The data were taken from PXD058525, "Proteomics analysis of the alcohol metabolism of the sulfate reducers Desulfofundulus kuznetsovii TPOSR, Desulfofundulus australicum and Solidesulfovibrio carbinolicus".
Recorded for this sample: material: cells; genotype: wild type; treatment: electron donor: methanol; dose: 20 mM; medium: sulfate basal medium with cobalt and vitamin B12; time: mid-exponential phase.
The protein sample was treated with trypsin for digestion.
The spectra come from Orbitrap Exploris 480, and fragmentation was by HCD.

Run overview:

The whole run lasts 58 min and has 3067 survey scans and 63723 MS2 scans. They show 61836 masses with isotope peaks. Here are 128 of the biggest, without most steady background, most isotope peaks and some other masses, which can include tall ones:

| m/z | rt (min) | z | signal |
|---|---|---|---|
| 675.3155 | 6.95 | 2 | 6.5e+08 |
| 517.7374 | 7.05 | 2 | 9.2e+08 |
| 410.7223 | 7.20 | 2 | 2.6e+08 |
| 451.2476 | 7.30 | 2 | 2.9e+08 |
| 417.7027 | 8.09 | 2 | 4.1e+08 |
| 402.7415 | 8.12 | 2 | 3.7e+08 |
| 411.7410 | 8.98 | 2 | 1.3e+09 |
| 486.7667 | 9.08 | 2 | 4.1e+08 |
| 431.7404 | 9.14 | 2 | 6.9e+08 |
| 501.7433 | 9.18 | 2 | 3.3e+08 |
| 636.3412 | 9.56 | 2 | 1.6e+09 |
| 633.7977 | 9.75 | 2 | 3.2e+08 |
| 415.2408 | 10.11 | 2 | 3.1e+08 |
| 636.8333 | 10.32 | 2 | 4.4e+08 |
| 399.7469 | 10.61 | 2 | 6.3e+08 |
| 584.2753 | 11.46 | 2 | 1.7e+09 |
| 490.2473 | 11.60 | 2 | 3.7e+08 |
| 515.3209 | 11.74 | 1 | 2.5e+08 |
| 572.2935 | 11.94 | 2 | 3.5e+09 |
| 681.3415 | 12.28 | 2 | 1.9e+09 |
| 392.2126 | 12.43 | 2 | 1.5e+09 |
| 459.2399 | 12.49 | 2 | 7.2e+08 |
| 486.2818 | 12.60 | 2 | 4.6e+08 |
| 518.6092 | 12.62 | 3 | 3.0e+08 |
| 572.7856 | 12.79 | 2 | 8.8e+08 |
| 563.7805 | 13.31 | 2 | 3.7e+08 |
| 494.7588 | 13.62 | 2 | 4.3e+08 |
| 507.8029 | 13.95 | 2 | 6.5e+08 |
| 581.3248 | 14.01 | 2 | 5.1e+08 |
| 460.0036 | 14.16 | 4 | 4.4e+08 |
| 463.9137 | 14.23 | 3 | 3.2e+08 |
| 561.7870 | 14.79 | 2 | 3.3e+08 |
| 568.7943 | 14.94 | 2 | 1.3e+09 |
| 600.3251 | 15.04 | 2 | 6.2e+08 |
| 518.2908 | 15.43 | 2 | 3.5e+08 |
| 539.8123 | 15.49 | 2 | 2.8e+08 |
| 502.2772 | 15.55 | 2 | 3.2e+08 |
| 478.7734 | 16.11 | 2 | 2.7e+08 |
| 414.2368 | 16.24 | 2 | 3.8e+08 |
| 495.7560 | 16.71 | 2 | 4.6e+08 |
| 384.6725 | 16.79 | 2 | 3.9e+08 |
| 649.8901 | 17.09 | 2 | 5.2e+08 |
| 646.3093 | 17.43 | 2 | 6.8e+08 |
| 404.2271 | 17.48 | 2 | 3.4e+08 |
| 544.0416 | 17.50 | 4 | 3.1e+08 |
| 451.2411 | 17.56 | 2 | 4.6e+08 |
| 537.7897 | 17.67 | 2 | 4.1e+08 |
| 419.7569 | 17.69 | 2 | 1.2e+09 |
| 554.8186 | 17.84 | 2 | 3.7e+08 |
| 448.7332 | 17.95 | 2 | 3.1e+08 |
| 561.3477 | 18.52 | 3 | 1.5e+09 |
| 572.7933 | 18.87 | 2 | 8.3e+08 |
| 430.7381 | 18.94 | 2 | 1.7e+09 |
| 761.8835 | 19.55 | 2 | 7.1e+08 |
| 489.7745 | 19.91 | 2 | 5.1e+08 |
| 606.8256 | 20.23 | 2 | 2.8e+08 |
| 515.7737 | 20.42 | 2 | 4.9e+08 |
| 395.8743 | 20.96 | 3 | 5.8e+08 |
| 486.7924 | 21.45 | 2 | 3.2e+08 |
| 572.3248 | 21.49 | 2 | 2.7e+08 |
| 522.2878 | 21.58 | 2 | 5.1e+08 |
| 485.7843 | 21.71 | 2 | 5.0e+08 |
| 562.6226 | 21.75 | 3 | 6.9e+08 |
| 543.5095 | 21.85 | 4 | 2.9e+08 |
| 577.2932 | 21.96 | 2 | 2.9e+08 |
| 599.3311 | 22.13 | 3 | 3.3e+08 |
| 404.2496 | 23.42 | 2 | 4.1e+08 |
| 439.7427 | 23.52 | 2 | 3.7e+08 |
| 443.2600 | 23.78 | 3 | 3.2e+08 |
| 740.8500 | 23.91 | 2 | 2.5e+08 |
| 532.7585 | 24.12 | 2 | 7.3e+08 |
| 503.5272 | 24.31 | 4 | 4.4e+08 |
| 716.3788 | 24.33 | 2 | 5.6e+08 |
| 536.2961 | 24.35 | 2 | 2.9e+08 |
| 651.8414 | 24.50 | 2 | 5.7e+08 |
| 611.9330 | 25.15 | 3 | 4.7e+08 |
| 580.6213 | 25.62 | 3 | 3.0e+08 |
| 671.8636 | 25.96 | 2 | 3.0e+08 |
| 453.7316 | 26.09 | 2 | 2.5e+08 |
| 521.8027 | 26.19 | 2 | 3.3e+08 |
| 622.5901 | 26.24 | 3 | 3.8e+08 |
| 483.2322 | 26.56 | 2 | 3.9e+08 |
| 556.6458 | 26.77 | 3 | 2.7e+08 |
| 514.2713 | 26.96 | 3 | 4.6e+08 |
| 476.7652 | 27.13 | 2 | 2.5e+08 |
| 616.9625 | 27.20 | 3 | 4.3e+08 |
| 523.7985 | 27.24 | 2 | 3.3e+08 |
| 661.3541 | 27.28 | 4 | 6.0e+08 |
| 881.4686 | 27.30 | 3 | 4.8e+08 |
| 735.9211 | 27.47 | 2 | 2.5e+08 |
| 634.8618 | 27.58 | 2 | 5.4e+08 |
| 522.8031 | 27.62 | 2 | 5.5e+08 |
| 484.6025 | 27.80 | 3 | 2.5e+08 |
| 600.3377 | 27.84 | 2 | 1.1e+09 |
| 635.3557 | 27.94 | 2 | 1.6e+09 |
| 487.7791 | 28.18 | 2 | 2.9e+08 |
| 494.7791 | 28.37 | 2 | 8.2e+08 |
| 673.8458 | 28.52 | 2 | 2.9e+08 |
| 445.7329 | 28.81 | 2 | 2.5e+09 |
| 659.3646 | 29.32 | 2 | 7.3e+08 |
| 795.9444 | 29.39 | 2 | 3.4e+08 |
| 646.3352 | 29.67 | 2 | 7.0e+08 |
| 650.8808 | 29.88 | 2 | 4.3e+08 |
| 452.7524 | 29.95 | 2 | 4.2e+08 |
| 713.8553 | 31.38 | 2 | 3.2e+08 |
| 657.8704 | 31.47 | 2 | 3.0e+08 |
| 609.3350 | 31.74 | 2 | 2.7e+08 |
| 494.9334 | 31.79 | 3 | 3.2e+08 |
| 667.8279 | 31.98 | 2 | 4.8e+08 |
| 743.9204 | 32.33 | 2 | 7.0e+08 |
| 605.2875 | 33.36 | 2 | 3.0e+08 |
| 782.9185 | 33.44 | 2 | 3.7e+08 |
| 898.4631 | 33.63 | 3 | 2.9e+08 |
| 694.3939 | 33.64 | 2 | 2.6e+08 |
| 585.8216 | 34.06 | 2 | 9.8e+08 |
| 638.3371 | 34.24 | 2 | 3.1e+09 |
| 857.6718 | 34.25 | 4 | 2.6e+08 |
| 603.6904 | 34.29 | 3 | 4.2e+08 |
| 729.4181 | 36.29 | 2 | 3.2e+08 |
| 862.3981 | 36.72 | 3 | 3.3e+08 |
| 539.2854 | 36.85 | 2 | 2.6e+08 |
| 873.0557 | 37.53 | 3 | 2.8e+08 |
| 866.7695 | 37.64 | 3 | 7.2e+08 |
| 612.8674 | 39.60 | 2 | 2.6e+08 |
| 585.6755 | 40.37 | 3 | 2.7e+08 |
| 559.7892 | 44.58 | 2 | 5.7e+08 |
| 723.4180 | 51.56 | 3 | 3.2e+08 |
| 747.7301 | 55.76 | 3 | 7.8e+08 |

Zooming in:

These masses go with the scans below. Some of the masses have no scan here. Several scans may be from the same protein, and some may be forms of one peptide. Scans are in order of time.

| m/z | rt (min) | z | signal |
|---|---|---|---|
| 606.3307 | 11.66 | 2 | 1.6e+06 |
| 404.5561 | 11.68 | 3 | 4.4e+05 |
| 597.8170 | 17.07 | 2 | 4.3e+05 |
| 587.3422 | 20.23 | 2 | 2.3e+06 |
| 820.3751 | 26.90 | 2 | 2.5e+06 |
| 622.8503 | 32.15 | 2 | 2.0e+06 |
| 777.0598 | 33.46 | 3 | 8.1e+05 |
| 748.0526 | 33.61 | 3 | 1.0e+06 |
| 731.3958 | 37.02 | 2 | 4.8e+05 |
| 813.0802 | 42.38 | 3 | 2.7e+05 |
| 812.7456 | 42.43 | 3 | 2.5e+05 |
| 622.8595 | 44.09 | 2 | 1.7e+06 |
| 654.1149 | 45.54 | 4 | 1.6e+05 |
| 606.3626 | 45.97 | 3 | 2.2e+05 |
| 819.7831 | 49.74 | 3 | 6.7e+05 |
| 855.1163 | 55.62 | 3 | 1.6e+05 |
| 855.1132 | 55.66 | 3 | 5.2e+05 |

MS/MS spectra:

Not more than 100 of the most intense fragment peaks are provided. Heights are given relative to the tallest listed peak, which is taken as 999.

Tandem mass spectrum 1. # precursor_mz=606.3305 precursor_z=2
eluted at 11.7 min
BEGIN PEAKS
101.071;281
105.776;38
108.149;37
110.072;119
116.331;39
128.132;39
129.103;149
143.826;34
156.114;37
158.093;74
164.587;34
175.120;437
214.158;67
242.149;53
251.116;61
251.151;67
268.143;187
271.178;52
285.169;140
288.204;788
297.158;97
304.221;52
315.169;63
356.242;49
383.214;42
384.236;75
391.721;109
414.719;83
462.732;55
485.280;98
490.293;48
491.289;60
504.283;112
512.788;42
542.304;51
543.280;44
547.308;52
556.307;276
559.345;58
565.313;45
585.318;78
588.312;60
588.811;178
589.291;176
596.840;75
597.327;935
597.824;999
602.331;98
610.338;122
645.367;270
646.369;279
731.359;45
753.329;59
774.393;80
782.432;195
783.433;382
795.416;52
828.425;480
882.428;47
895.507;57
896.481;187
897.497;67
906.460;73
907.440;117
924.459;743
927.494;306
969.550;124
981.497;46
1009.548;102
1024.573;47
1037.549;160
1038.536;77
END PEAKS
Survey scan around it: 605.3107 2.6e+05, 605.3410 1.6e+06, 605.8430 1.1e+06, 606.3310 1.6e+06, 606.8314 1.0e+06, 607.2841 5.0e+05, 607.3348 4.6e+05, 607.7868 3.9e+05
Fragment ions:
597.824: precursor-NH3++
597.327: precursor-H2O++
288.204: y2+
924.459: b8+
828.425: y7+
175.120: y1+
927.494: y8+
101.071: a1+
268.143: b2-NH3+
1037.549: b9+
285.169: b2+
610.338: b5+
907.440: b8-NH3+
1009.548: a9+
602.331: y5+
297.158: b5-NH3++
414.719: y7++
384.236: b3+
158.093: y1-NH3+
906.460: b8-H2O+
462.732: b8++
271.178: y2-NH3+
795.416: b7+
542.304: y9++
356.242: a3+
Candidate: QRVPENAEIR
P(correct): 99%
Likely co-fragmented peptide: VSQLHSQALAR (2+), giving b3+ 315.169, b5+ 565.313, y6+ 645.367, y7+ 782.432

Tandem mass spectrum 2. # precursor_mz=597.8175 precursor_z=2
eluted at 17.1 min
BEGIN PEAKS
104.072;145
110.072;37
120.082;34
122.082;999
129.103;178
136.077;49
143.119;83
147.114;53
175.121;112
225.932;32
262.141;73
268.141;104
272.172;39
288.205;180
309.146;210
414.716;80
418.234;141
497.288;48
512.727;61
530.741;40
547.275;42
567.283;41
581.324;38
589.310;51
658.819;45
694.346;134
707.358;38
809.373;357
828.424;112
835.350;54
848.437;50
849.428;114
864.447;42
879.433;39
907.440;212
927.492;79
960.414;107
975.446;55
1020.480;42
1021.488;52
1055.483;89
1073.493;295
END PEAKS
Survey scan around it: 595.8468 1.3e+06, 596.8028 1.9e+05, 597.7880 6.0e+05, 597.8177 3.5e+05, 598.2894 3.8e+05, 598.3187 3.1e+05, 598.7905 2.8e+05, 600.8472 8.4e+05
Against scan 1, the neutral mass is about 17.03 Da lighter. Shared peaks include that scan's y1+, y2+, y7+, y7++ and y8+. Moved by the same mass: that scan's b2+ to 268.141, b8+ to 907.440.
Fragment ions:
907.440: b8+
288.205: y2+
175.121: y1+
828.424: y7+
268.141: b2+
414.716: y7++
927.492: y8+
589.310: precursor-NH3++
879.433: a8+
707.358: b6+
Candidate: (pyro)-QRVPENAEIR
P(correct): 99%

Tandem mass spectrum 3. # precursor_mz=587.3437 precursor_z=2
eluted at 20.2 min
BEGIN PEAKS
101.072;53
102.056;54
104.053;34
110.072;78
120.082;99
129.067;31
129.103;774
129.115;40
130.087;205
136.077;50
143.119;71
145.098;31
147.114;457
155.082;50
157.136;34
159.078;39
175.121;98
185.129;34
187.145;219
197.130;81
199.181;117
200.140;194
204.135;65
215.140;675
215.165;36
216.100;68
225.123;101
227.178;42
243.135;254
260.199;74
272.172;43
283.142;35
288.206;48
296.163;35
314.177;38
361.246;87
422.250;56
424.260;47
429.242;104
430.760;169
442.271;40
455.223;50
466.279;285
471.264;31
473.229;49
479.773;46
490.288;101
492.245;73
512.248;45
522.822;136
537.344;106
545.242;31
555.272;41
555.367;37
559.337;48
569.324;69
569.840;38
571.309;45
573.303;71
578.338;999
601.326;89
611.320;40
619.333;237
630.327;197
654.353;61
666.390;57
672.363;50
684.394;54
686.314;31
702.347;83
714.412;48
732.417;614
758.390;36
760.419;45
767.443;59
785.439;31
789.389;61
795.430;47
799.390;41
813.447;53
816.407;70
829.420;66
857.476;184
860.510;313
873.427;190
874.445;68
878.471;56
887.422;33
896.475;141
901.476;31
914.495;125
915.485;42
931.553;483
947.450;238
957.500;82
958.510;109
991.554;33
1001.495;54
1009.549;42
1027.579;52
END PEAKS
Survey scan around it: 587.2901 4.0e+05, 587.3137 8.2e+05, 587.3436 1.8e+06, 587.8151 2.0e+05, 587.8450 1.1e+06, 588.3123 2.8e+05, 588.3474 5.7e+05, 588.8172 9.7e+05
Fragment ions:
578.338: precursor-H2O++
129.103: y1-H2O+
215.140: a2+
732.417: y6+
931.553: y8+
147.114: y1+
860.510: y7+
466.279: y8++
243.135: b2+
619.333: y5+
130.087: y1-NH3+
200.140: int AK
430.760: y7++
896.475: b8-H2O+
522.822: y9++
914.495: b8+
537.344: b5-H2O+
490.288: y4+
225.123: b2-H2O+
601.326: y5-H2O+
361.246: y3+
260.199: y2+
666.390: b6-H2O+
422.250: y7-NH3++
102.056: a1+
684.394: b6+
813.447: b7+
1027.579: b9+
473.229: int LEET
714.412: y6-H2O+
424.260: b4-H2O+
795.430: b7-H2O+
1009.549: b9-H2O+
442.271: b4+
314.177: b3+
296.163: b3-H2O+
157.136: int LA-CO
185.129: int LA
Candidate: ELAKLEETIK
P(correct): 99%

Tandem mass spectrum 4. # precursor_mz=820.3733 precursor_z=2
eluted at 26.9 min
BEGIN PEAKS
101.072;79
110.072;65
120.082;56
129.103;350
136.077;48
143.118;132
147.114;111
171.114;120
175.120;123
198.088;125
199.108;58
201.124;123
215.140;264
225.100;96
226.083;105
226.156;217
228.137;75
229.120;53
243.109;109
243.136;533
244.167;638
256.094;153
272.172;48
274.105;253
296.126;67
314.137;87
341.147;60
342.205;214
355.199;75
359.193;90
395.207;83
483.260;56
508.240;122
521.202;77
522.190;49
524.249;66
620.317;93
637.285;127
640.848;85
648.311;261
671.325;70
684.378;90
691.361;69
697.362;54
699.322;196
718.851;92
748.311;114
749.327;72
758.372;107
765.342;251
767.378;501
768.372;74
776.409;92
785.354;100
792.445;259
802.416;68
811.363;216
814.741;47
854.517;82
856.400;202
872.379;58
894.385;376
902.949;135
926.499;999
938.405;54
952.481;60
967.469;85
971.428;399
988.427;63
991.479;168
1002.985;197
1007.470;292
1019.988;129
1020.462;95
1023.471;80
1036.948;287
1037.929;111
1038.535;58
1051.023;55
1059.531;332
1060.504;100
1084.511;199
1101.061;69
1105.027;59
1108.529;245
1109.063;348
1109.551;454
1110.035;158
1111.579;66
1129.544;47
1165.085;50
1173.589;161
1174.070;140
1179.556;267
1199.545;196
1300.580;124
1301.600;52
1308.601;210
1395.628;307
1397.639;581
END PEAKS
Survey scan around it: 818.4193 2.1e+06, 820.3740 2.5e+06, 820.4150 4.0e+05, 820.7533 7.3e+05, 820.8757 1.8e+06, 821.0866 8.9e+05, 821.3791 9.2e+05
Fragment ions:
1397.639: y12+
971.428: y8+
811.363: precursor-H2O++
856.400: y7+
1084.511: y9+
699.322: y12++
1199.545: y10+
1300.580: y11+
175.120: y1+
243.109: b2+
226.083: b2-NH3+
785.354: y6+
225.100: b2-H2O+
395.207: y3+
101.072: a1+
671.325: y5+
524.249: y4+
120.082: immonium F
136.077: immonium Y
Candidate: QNPTDIDANFEYGR
P(correct): 99%
Likely co-fragmented peptide: IEVLAERDPKEATLEQEAMMR (3+), giving b2+ 243.136, b3+ 342.205, y4+ 508.240, y5+ 637.285, y6+ 765.342, y7+ 894.385, b8+ 926.499, y8+ 1007.470, y10+ 1179.556, y11+ 1308.601

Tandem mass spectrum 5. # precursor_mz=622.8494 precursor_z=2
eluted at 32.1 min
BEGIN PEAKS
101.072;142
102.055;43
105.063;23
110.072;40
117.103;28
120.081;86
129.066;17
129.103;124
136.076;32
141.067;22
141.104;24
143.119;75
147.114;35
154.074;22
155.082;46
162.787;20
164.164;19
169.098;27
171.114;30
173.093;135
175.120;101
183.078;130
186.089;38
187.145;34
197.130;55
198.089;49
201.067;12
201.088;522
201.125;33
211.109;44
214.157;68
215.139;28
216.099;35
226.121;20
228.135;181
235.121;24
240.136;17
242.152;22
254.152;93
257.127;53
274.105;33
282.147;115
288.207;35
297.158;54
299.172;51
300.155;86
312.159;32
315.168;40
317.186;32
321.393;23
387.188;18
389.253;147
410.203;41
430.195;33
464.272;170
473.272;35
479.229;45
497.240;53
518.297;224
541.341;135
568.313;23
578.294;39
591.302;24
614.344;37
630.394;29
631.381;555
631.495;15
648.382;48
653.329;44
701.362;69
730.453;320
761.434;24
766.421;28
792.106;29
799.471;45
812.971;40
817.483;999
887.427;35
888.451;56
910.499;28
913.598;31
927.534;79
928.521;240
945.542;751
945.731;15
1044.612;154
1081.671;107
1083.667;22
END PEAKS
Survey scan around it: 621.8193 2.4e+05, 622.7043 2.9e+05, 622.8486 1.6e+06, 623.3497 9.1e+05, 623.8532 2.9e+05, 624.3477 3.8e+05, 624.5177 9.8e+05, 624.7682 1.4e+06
Fragment ions:
817.483: y7+
945.542: y8+
631.381: y5+
201.088: b2+
730.453: y6+
928.521: y8-NH3+
518.297: y4+
228.135: int VQ
464.272: y8-H2O++
1044.612: y9+
389.253: y3+
101.072: immonium Q
173.093: a2+
183.078: b2-H2O+
282.147: b3-H2O+
175.120: y1+
300.155: b3+
927.534: y8-H2O+
143.119: int AV-CO
197.130: int TL-H2O
297.158: int VQS-H2O
497.240: b5-H2O+
299.172: int AVQ
198.089: int QS-H2O
799.471: y7-H2O+
102.055: a1+
410.203: b4-H2O+
315.168: int VQS
473.272: y8++
216.099: int QS
288.207: y2+
187.145: int TL-CO
171.114: int AV
215.139: int TL
Candidate: EAVQSVLETLR
P(correct): 99%

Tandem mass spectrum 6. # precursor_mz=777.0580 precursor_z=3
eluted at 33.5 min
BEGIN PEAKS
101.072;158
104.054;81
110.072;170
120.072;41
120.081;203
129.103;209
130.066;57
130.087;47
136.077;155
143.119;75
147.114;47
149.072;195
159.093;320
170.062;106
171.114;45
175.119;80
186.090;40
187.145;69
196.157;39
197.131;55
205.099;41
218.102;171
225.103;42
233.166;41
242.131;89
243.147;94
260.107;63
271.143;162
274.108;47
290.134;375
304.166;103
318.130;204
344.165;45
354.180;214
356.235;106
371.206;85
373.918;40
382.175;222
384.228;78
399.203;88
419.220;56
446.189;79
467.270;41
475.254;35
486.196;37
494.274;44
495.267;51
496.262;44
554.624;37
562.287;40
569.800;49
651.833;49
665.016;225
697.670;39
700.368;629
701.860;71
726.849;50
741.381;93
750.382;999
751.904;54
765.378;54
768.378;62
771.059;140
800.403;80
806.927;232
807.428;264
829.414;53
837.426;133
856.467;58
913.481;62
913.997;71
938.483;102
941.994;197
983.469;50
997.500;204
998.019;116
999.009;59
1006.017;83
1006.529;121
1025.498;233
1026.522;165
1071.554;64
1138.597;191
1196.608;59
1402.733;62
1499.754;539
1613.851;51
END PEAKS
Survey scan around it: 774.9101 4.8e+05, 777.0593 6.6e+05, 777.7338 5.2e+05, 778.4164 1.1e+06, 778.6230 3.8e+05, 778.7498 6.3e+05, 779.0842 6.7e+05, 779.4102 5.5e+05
Fragment ions:
750.382: y13++
700.368: y6+
1499.754: y13+
290.134: a2+
159.093: immonium W
807.428: y14++ isotope
1025.498: y9+
806.927: y14++
997.500: y19-NH3++
318.130: b2+
941.994: y18++
1138.597: y10+
110.072: immonium H
271.143: int GGGV
101.072: immonium Q
136.077: immonium Y
771.059: precursor-NH3+++
837.426: y7+
304.166: y2+
938.483: y8+
741.381: y13-H2O++
1006.017: y19++
104.054: immonium M
175.119: y1+
446.189: b3+
143.119: int GL-CO
701.860: y12++
1071.554: y20++
260.107: int MQ
913.481: y17++
1402.733: y12+
856.467: y15++
419.220: y7++
829.414: b8+
569.800: y10++
171.114: int GL
186.090: int QG
Candidate: WMQGGGVIPTYLSTHPGLEER selected as M+1
P(correct): 99%

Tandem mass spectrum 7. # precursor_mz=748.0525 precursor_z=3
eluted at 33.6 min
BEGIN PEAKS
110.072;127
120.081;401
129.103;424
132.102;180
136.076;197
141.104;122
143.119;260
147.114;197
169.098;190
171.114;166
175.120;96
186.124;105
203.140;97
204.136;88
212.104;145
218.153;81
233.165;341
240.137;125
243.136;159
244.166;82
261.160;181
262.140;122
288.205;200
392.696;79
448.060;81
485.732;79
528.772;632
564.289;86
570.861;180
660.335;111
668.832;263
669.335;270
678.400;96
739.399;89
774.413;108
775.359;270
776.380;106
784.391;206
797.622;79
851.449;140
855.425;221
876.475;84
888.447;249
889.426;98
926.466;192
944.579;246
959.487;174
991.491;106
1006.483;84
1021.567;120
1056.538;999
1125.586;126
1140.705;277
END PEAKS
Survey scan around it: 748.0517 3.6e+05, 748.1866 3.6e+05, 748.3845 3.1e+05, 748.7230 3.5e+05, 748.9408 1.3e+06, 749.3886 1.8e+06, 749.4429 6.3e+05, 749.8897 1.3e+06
Fragment ions:
1056.538: y9+
528.772: y9++
120.081: immonium F
233.165: a2+
775.359: y6+
888.447: y7+
288.205: y2+
261.160: b2+
959.487: y8+
240.137: int PAA
660.335: y5+
991.491: y20++
175.120: y1+
564.289: y10++
Candidate: FLPAASLASGEAAPALDQEDIR
P(correct): 90%

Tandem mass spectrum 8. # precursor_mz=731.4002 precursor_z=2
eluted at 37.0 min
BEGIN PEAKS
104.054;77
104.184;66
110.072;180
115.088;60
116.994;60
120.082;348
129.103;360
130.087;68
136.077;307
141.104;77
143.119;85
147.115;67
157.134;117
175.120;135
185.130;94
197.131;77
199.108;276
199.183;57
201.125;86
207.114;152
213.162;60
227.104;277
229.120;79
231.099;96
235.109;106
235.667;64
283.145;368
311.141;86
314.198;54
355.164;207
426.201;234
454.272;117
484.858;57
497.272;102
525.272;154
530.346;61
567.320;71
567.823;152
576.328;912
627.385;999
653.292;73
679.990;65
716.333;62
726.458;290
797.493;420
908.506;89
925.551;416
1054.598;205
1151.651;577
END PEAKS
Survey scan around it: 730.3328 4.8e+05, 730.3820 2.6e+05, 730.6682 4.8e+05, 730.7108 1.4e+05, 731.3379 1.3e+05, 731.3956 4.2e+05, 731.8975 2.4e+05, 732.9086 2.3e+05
Fragment ions:
627.385: y5+
576.328: y10++
1151.651: y10+
797.493: y7+
925.551: y8+
283.145: a2+
120.082: immonium F
136.077: immonium Y
726.458: y6+
227.104: int PE
199.108: int PE-CO
426.201: int PEQA
355.164: int PEQ
1054.598: y9+
525.272: int PEQAV
175.120: y1+
454.272: y8-H2O++
311.141: b2+
197.131: int VP
567.320: y10-H2O++
Candidate: FYPEQAVPELLR
P(correct): 90%

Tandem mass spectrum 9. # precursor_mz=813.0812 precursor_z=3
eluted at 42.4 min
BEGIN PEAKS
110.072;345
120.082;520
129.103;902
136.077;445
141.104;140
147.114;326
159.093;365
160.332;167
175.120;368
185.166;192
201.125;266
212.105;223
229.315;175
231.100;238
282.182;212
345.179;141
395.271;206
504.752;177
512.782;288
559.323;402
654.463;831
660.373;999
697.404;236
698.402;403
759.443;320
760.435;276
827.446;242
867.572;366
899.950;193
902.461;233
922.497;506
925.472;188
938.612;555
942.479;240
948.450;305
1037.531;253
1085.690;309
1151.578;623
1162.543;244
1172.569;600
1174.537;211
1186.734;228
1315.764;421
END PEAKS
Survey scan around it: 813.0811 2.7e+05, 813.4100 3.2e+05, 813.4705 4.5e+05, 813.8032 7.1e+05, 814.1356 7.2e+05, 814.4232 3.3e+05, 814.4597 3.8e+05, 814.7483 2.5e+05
Fragment ions:
660.373: y6+
1151.578: y10+
1172.569: b10+
922.497: y8+
136.077: immonium Y
698.402: b6+
559.323: y5+
175.120: y1+
759.443: y7+
1037.531: y9+
827.446: b7+
942.479: b8+
Candidate: SRMPLIEDTEINDYVTGLVDR selected as M+1
P(correct): 99%

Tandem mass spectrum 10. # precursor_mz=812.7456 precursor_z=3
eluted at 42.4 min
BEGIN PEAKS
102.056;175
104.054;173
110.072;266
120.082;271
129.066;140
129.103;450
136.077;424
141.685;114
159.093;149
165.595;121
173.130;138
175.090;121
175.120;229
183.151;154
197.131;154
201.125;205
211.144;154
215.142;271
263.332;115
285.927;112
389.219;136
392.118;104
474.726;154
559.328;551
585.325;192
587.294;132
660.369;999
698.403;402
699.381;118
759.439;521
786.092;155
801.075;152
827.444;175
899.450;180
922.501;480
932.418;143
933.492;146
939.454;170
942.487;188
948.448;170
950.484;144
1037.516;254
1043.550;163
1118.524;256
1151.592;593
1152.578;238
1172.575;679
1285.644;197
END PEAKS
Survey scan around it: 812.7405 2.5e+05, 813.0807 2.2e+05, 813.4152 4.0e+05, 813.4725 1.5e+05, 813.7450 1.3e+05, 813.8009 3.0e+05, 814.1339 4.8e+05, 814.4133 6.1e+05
Fragment ions:
660.369: y6+
1172.575: b10+
1151.592: y10+
559.328: y5+
759.439: y7+
922.501: y8+
136.077: immonium Y
698.403: b6+
1037.516: y9+
175.120: y1+
201.125: int VT
1285.644: b11+
585.325: b5+
942.487: b8+
102.056: immonium E
827.444: b7+
104.054: immonium M
939.454: b16++
183.151: int PL-CO
211.144: int PL
173.130: int VT-CO
389.219: y3+
Candidate: SRMPLIEDTEINDYVTGLVDR
P(correct): 99%

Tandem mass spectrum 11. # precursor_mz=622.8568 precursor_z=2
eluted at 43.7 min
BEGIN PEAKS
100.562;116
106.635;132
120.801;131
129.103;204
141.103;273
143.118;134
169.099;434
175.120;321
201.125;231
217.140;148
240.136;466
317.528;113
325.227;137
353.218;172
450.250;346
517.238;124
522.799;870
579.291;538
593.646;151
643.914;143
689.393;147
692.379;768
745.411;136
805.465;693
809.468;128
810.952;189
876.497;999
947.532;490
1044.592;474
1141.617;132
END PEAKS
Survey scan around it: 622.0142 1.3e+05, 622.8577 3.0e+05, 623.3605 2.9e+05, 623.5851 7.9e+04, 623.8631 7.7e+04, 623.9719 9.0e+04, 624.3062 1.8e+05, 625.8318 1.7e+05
Fragment ions:
876.497: y8+
522.799: y10++
692.379: y6+
805.465: y7+
579.291: y5+
947.532: y9+
1044.592: y10+
240.136: int PAA
169.099: int PA
450.250: y4+
175.120: y1+
141.103: int PA-CO
201.125: b2+
353.218: int PAAL
Candidate: LSPAALLEGFAR
P(correct): 99%

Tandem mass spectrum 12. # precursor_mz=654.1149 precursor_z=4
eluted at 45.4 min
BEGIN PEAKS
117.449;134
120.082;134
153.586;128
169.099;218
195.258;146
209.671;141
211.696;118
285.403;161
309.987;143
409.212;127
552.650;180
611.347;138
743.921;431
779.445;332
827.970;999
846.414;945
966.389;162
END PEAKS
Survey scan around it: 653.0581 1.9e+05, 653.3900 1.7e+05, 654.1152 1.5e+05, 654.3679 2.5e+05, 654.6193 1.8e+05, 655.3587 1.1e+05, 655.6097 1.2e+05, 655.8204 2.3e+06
Fragment ions:
827.970: y15++
846.414: b7+
743.921: y13++
779.445: y14++
120.082: immonium F
Candidate: RLAFDQDIPASFLLPDVAAELRR
P(correct): 60%

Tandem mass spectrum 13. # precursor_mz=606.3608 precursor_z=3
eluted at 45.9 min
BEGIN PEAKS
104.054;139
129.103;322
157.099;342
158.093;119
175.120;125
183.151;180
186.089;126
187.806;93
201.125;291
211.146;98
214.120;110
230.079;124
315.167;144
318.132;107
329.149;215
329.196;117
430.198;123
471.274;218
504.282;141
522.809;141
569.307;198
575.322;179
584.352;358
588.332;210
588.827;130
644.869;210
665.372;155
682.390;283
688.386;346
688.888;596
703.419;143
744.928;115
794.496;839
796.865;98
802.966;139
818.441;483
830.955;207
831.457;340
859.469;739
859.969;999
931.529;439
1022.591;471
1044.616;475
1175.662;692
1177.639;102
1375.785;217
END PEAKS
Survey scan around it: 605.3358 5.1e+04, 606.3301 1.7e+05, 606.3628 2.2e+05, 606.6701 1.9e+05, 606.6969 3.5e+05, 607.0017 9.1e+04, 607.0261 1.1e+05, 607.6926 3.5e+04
Fragment ions:
794.496: y8+
1022.591: y10+
584.352: y6+
682.390: b7+
471.274: y5+
569.307: b6+
665.372: b7-NH3+
104.054: immonium M
186.089: b2+
175.120: y1+
158.093: a2+
329.196: y3+
Candidate: NAAQLALLPMPILAAGPR
P(correct): 99%
Likely co-fragmented peptide: VGGDISIMLLDKASLER (3+), giving b2+ 157.099, b3+ 214.120, b4+ 329.149, y4+ 504.282, y5+ 575.322, y6+ 703.419, y7+ 818.441, y8+ 931.529, y9+ 1044.616, y10+ 1175.662

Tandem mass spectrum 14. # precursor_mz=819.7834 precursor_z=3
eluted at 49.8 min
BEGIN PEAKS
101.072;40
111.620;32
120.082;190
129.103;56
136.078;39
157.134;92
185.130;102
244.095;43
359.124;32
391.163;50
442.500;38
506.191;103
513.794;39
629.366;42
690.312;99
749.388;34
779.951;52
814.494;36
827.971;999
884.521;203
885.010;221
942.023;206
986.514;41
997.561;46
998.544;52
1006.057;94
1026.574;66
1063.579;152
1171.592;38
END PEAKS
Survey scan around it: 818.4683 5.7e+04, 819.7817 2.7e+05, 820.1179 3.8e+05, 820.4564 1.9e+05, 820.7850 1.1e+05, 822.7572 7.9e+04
Fragment ions:
827.971: y15++
942.023: y17++
884.521: y16++
120.082: immonium F
1063.579: y19++
506.191: int FDQD
185.130: b2+
690.312: b6+
1006.057: y18++
157.134: a2+
1026.574: y9+
391.163: int FDQ
244.095: int DQ
629.366: int PASFLL
101.072: immonium Q
513.794: y9++
814.494: y7+
359.124: int DQD
Candidate: LAFDQDIPASFLLPDVAAELRR
P(correct): 90%

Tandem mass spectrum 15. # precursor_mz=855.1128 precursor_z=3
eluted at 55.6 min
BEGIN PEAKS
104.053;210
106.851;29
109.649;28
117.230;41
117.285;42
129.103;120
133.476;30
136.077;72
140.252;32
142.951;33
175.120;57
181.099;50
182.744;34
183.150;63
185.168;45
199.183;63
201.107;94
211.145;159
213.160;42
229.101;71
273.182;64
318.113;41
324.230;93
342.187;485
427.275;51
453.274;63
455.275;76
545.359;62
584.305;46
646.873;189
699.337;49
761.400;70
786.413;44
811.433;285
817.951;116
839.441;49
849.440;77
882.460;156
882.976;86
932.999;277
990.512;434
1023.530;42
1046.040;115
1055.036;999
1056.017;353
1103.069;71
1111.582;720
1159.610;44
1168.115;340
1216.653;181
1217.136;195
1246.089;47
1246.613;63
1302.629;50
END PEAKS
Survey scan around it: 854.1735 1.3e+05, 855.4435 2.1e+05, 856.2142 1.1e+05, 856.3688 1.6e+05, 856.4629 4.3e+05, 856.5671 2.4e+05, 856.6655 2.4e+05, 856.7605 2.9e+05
Fragment ions:
1055.036: y18++
1111.582: y19++
342.187: b3+
990.512: y17++
1168.115: y20++
811.433: y21+++
932.999: y16++
104.053: immonium M
646.873: y11++
1216.653: y21++
211.145: int PL
882.460: y15++
817.951: y14++
1046.040: y18-H2O++
201.107: a2+
324.230: int PLI
849.440: precursor-NH3+++
455.275: b4+
136.077: immonium Y
1103.069: y19-NH3++
229.101: b2+
761.400: y13++
273.182: y4++
183.150: int PL-CO
453.274: int PLIE
545.359: y4+
175.120: y1+
427.275: a4+
699.337: b6+
584.305: b5+
185.168: int LV-CO
1159.610: y20-NH3++
213.160: int LV
Candidate: MPLIEDTEINDYVTGLVDRLTR
P(correct): 99%

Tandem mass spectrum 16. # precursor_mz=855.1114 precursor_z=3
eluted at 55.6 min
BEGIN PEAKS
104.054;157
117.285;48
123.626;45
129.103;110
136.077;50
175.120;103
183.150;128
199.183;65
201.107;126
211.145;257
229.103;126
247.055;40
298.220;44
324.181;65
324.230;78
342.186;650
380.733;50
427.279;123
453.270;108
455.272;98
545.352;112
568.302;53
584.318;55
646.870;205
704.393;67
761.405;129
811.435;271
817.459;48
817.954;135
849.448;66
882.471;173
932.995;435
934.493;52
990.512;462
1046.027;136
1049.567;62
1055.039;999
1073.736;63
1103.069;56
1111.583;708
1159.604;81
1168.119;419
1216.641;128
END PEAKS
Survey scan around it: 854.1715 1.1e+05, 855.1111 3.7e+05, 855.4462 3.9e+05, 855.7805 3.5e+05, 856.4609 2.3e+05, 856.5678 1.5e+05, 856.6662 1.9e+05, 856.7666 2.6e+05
The same precursor as scan 15 and at about the same time. The peaks in common include scan 15's y15++, y16++, y17++, y18++, y19++, y20++, y21++ and y21+++.
Fragment ions:
1055.039: y18++
1111.583: y19++
342.186: b3+
990.512: y17++
932.995: y16++
1168.119: y20++
811.435: y21+++
211.145: int PL
646.870: y11++
882.471: y15++
104.054: immonium M
1046.027: y18-H2O++
817.954: y14++
761.405: y13++
183.150: int PL-CO
1216.641: y21++
229.103: b2+
201.107: a2+
427.279: a4+
545.352: y4+
453.270: int PLIE
175.120: y1+
455.272: b4+
1159.604: y20-NH3++
324.230: int PLI
704.393: y12++
849.448: precursor-NH3+++
324.181: b3-H2O+
1103.069: y19-NH3++
584.318: b5+
568.302: int PLIED
136.077: immonium Y
Candidate: MPLIEDTEINDYVTGLVDRLTR
P(correct): 99%

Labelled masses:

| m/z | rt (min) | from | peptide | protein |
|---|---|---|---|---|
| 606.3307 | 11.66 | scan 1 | QRVPENAEIR | Peptidase M48 (A0A4P6HPC3) |
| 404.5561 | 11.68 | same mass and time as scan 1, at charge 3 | QRVPENAEIR | Peptidase M48 (A0A4P6HPC3) |
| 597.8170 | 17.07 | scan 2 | (pyro)-QRVPENAEIR | Peptidase M48 (A0A4P6HPC3) |
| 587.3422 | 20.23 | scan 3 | ELAKLEETIK | Peptidase M48 (A0A4P6HPC3) |
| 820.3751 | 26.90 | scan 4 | QNPTDIDANFEYGR | Peptidase M48 (A0A4P6HPC3) |
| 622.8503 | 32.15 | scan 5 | EAVQSVLETLR | cysC |
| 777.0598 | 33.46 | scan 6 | WMQGGGVIPTYLSTHPGLEER selected as M+1 | Peptidase M48 (A0A4P6HPC3) |
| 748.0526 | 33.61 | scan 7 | FLPAASLASGEAAPALDQEDIR | cysC |
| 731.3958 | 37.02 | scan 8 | FYPEQAVPELLR | cysC |
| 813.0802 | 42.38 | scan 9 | SRMPLIEDTEINDYVTGLVDR selected as M+1 | Peptidase M48 (A0A4P6HPC3) |
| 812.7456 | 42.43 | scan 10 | SRMPLIEDTEINDYVTGLVDR | Peptidase M48 (A0A4P6HPC3) |
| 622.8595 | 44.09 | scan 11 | LSPAALLEGFAR | cysC |
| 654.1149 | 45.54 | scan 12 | RLAFDQDIPASFLLPDVAAELRR (uncertain) | cysC, if the peptide is right |
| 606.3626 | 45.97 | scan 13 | NAAQLALLPMPILAAGPR | cysC |
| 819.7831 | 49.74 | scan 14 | LAFDQDIPASFLLPDVAAELRR | cysC |
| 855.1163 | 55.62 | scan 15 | MPLIEDTEINDYVTGLVDRLTR | Peptidase M48 (A0A4P6HPC3) |
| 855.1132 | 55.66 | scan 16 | MPLIEDTEINDYVTGLVDRLTR | Peptidase M48 (A0A4P6HPC3) |

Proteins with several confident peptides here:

- Scans 1, 2, 3, 4, 6, 9, 10, 15 and 16: 6 peptides of Peptidase M48 (C3Y92_07035, A0A4P6HPC3, Solidesulfovibrio carbinolicus). These scans cover residues 60-83, 234-254, 373-386, 406-415 and 467-476 of its 488 residues.
- Scans 5, 7, 8, 11, 13 and 14: 6 peptides of adenylyl-sulfate kinase (cysC, A0A4P6HPI3, Solidesulfovibrio carbinolicus). These scans cover residues 56-66, 169-180, 247-264, 298-309, 334-355 and 358-379 of its 563 residues. Scan 12 may belong here too.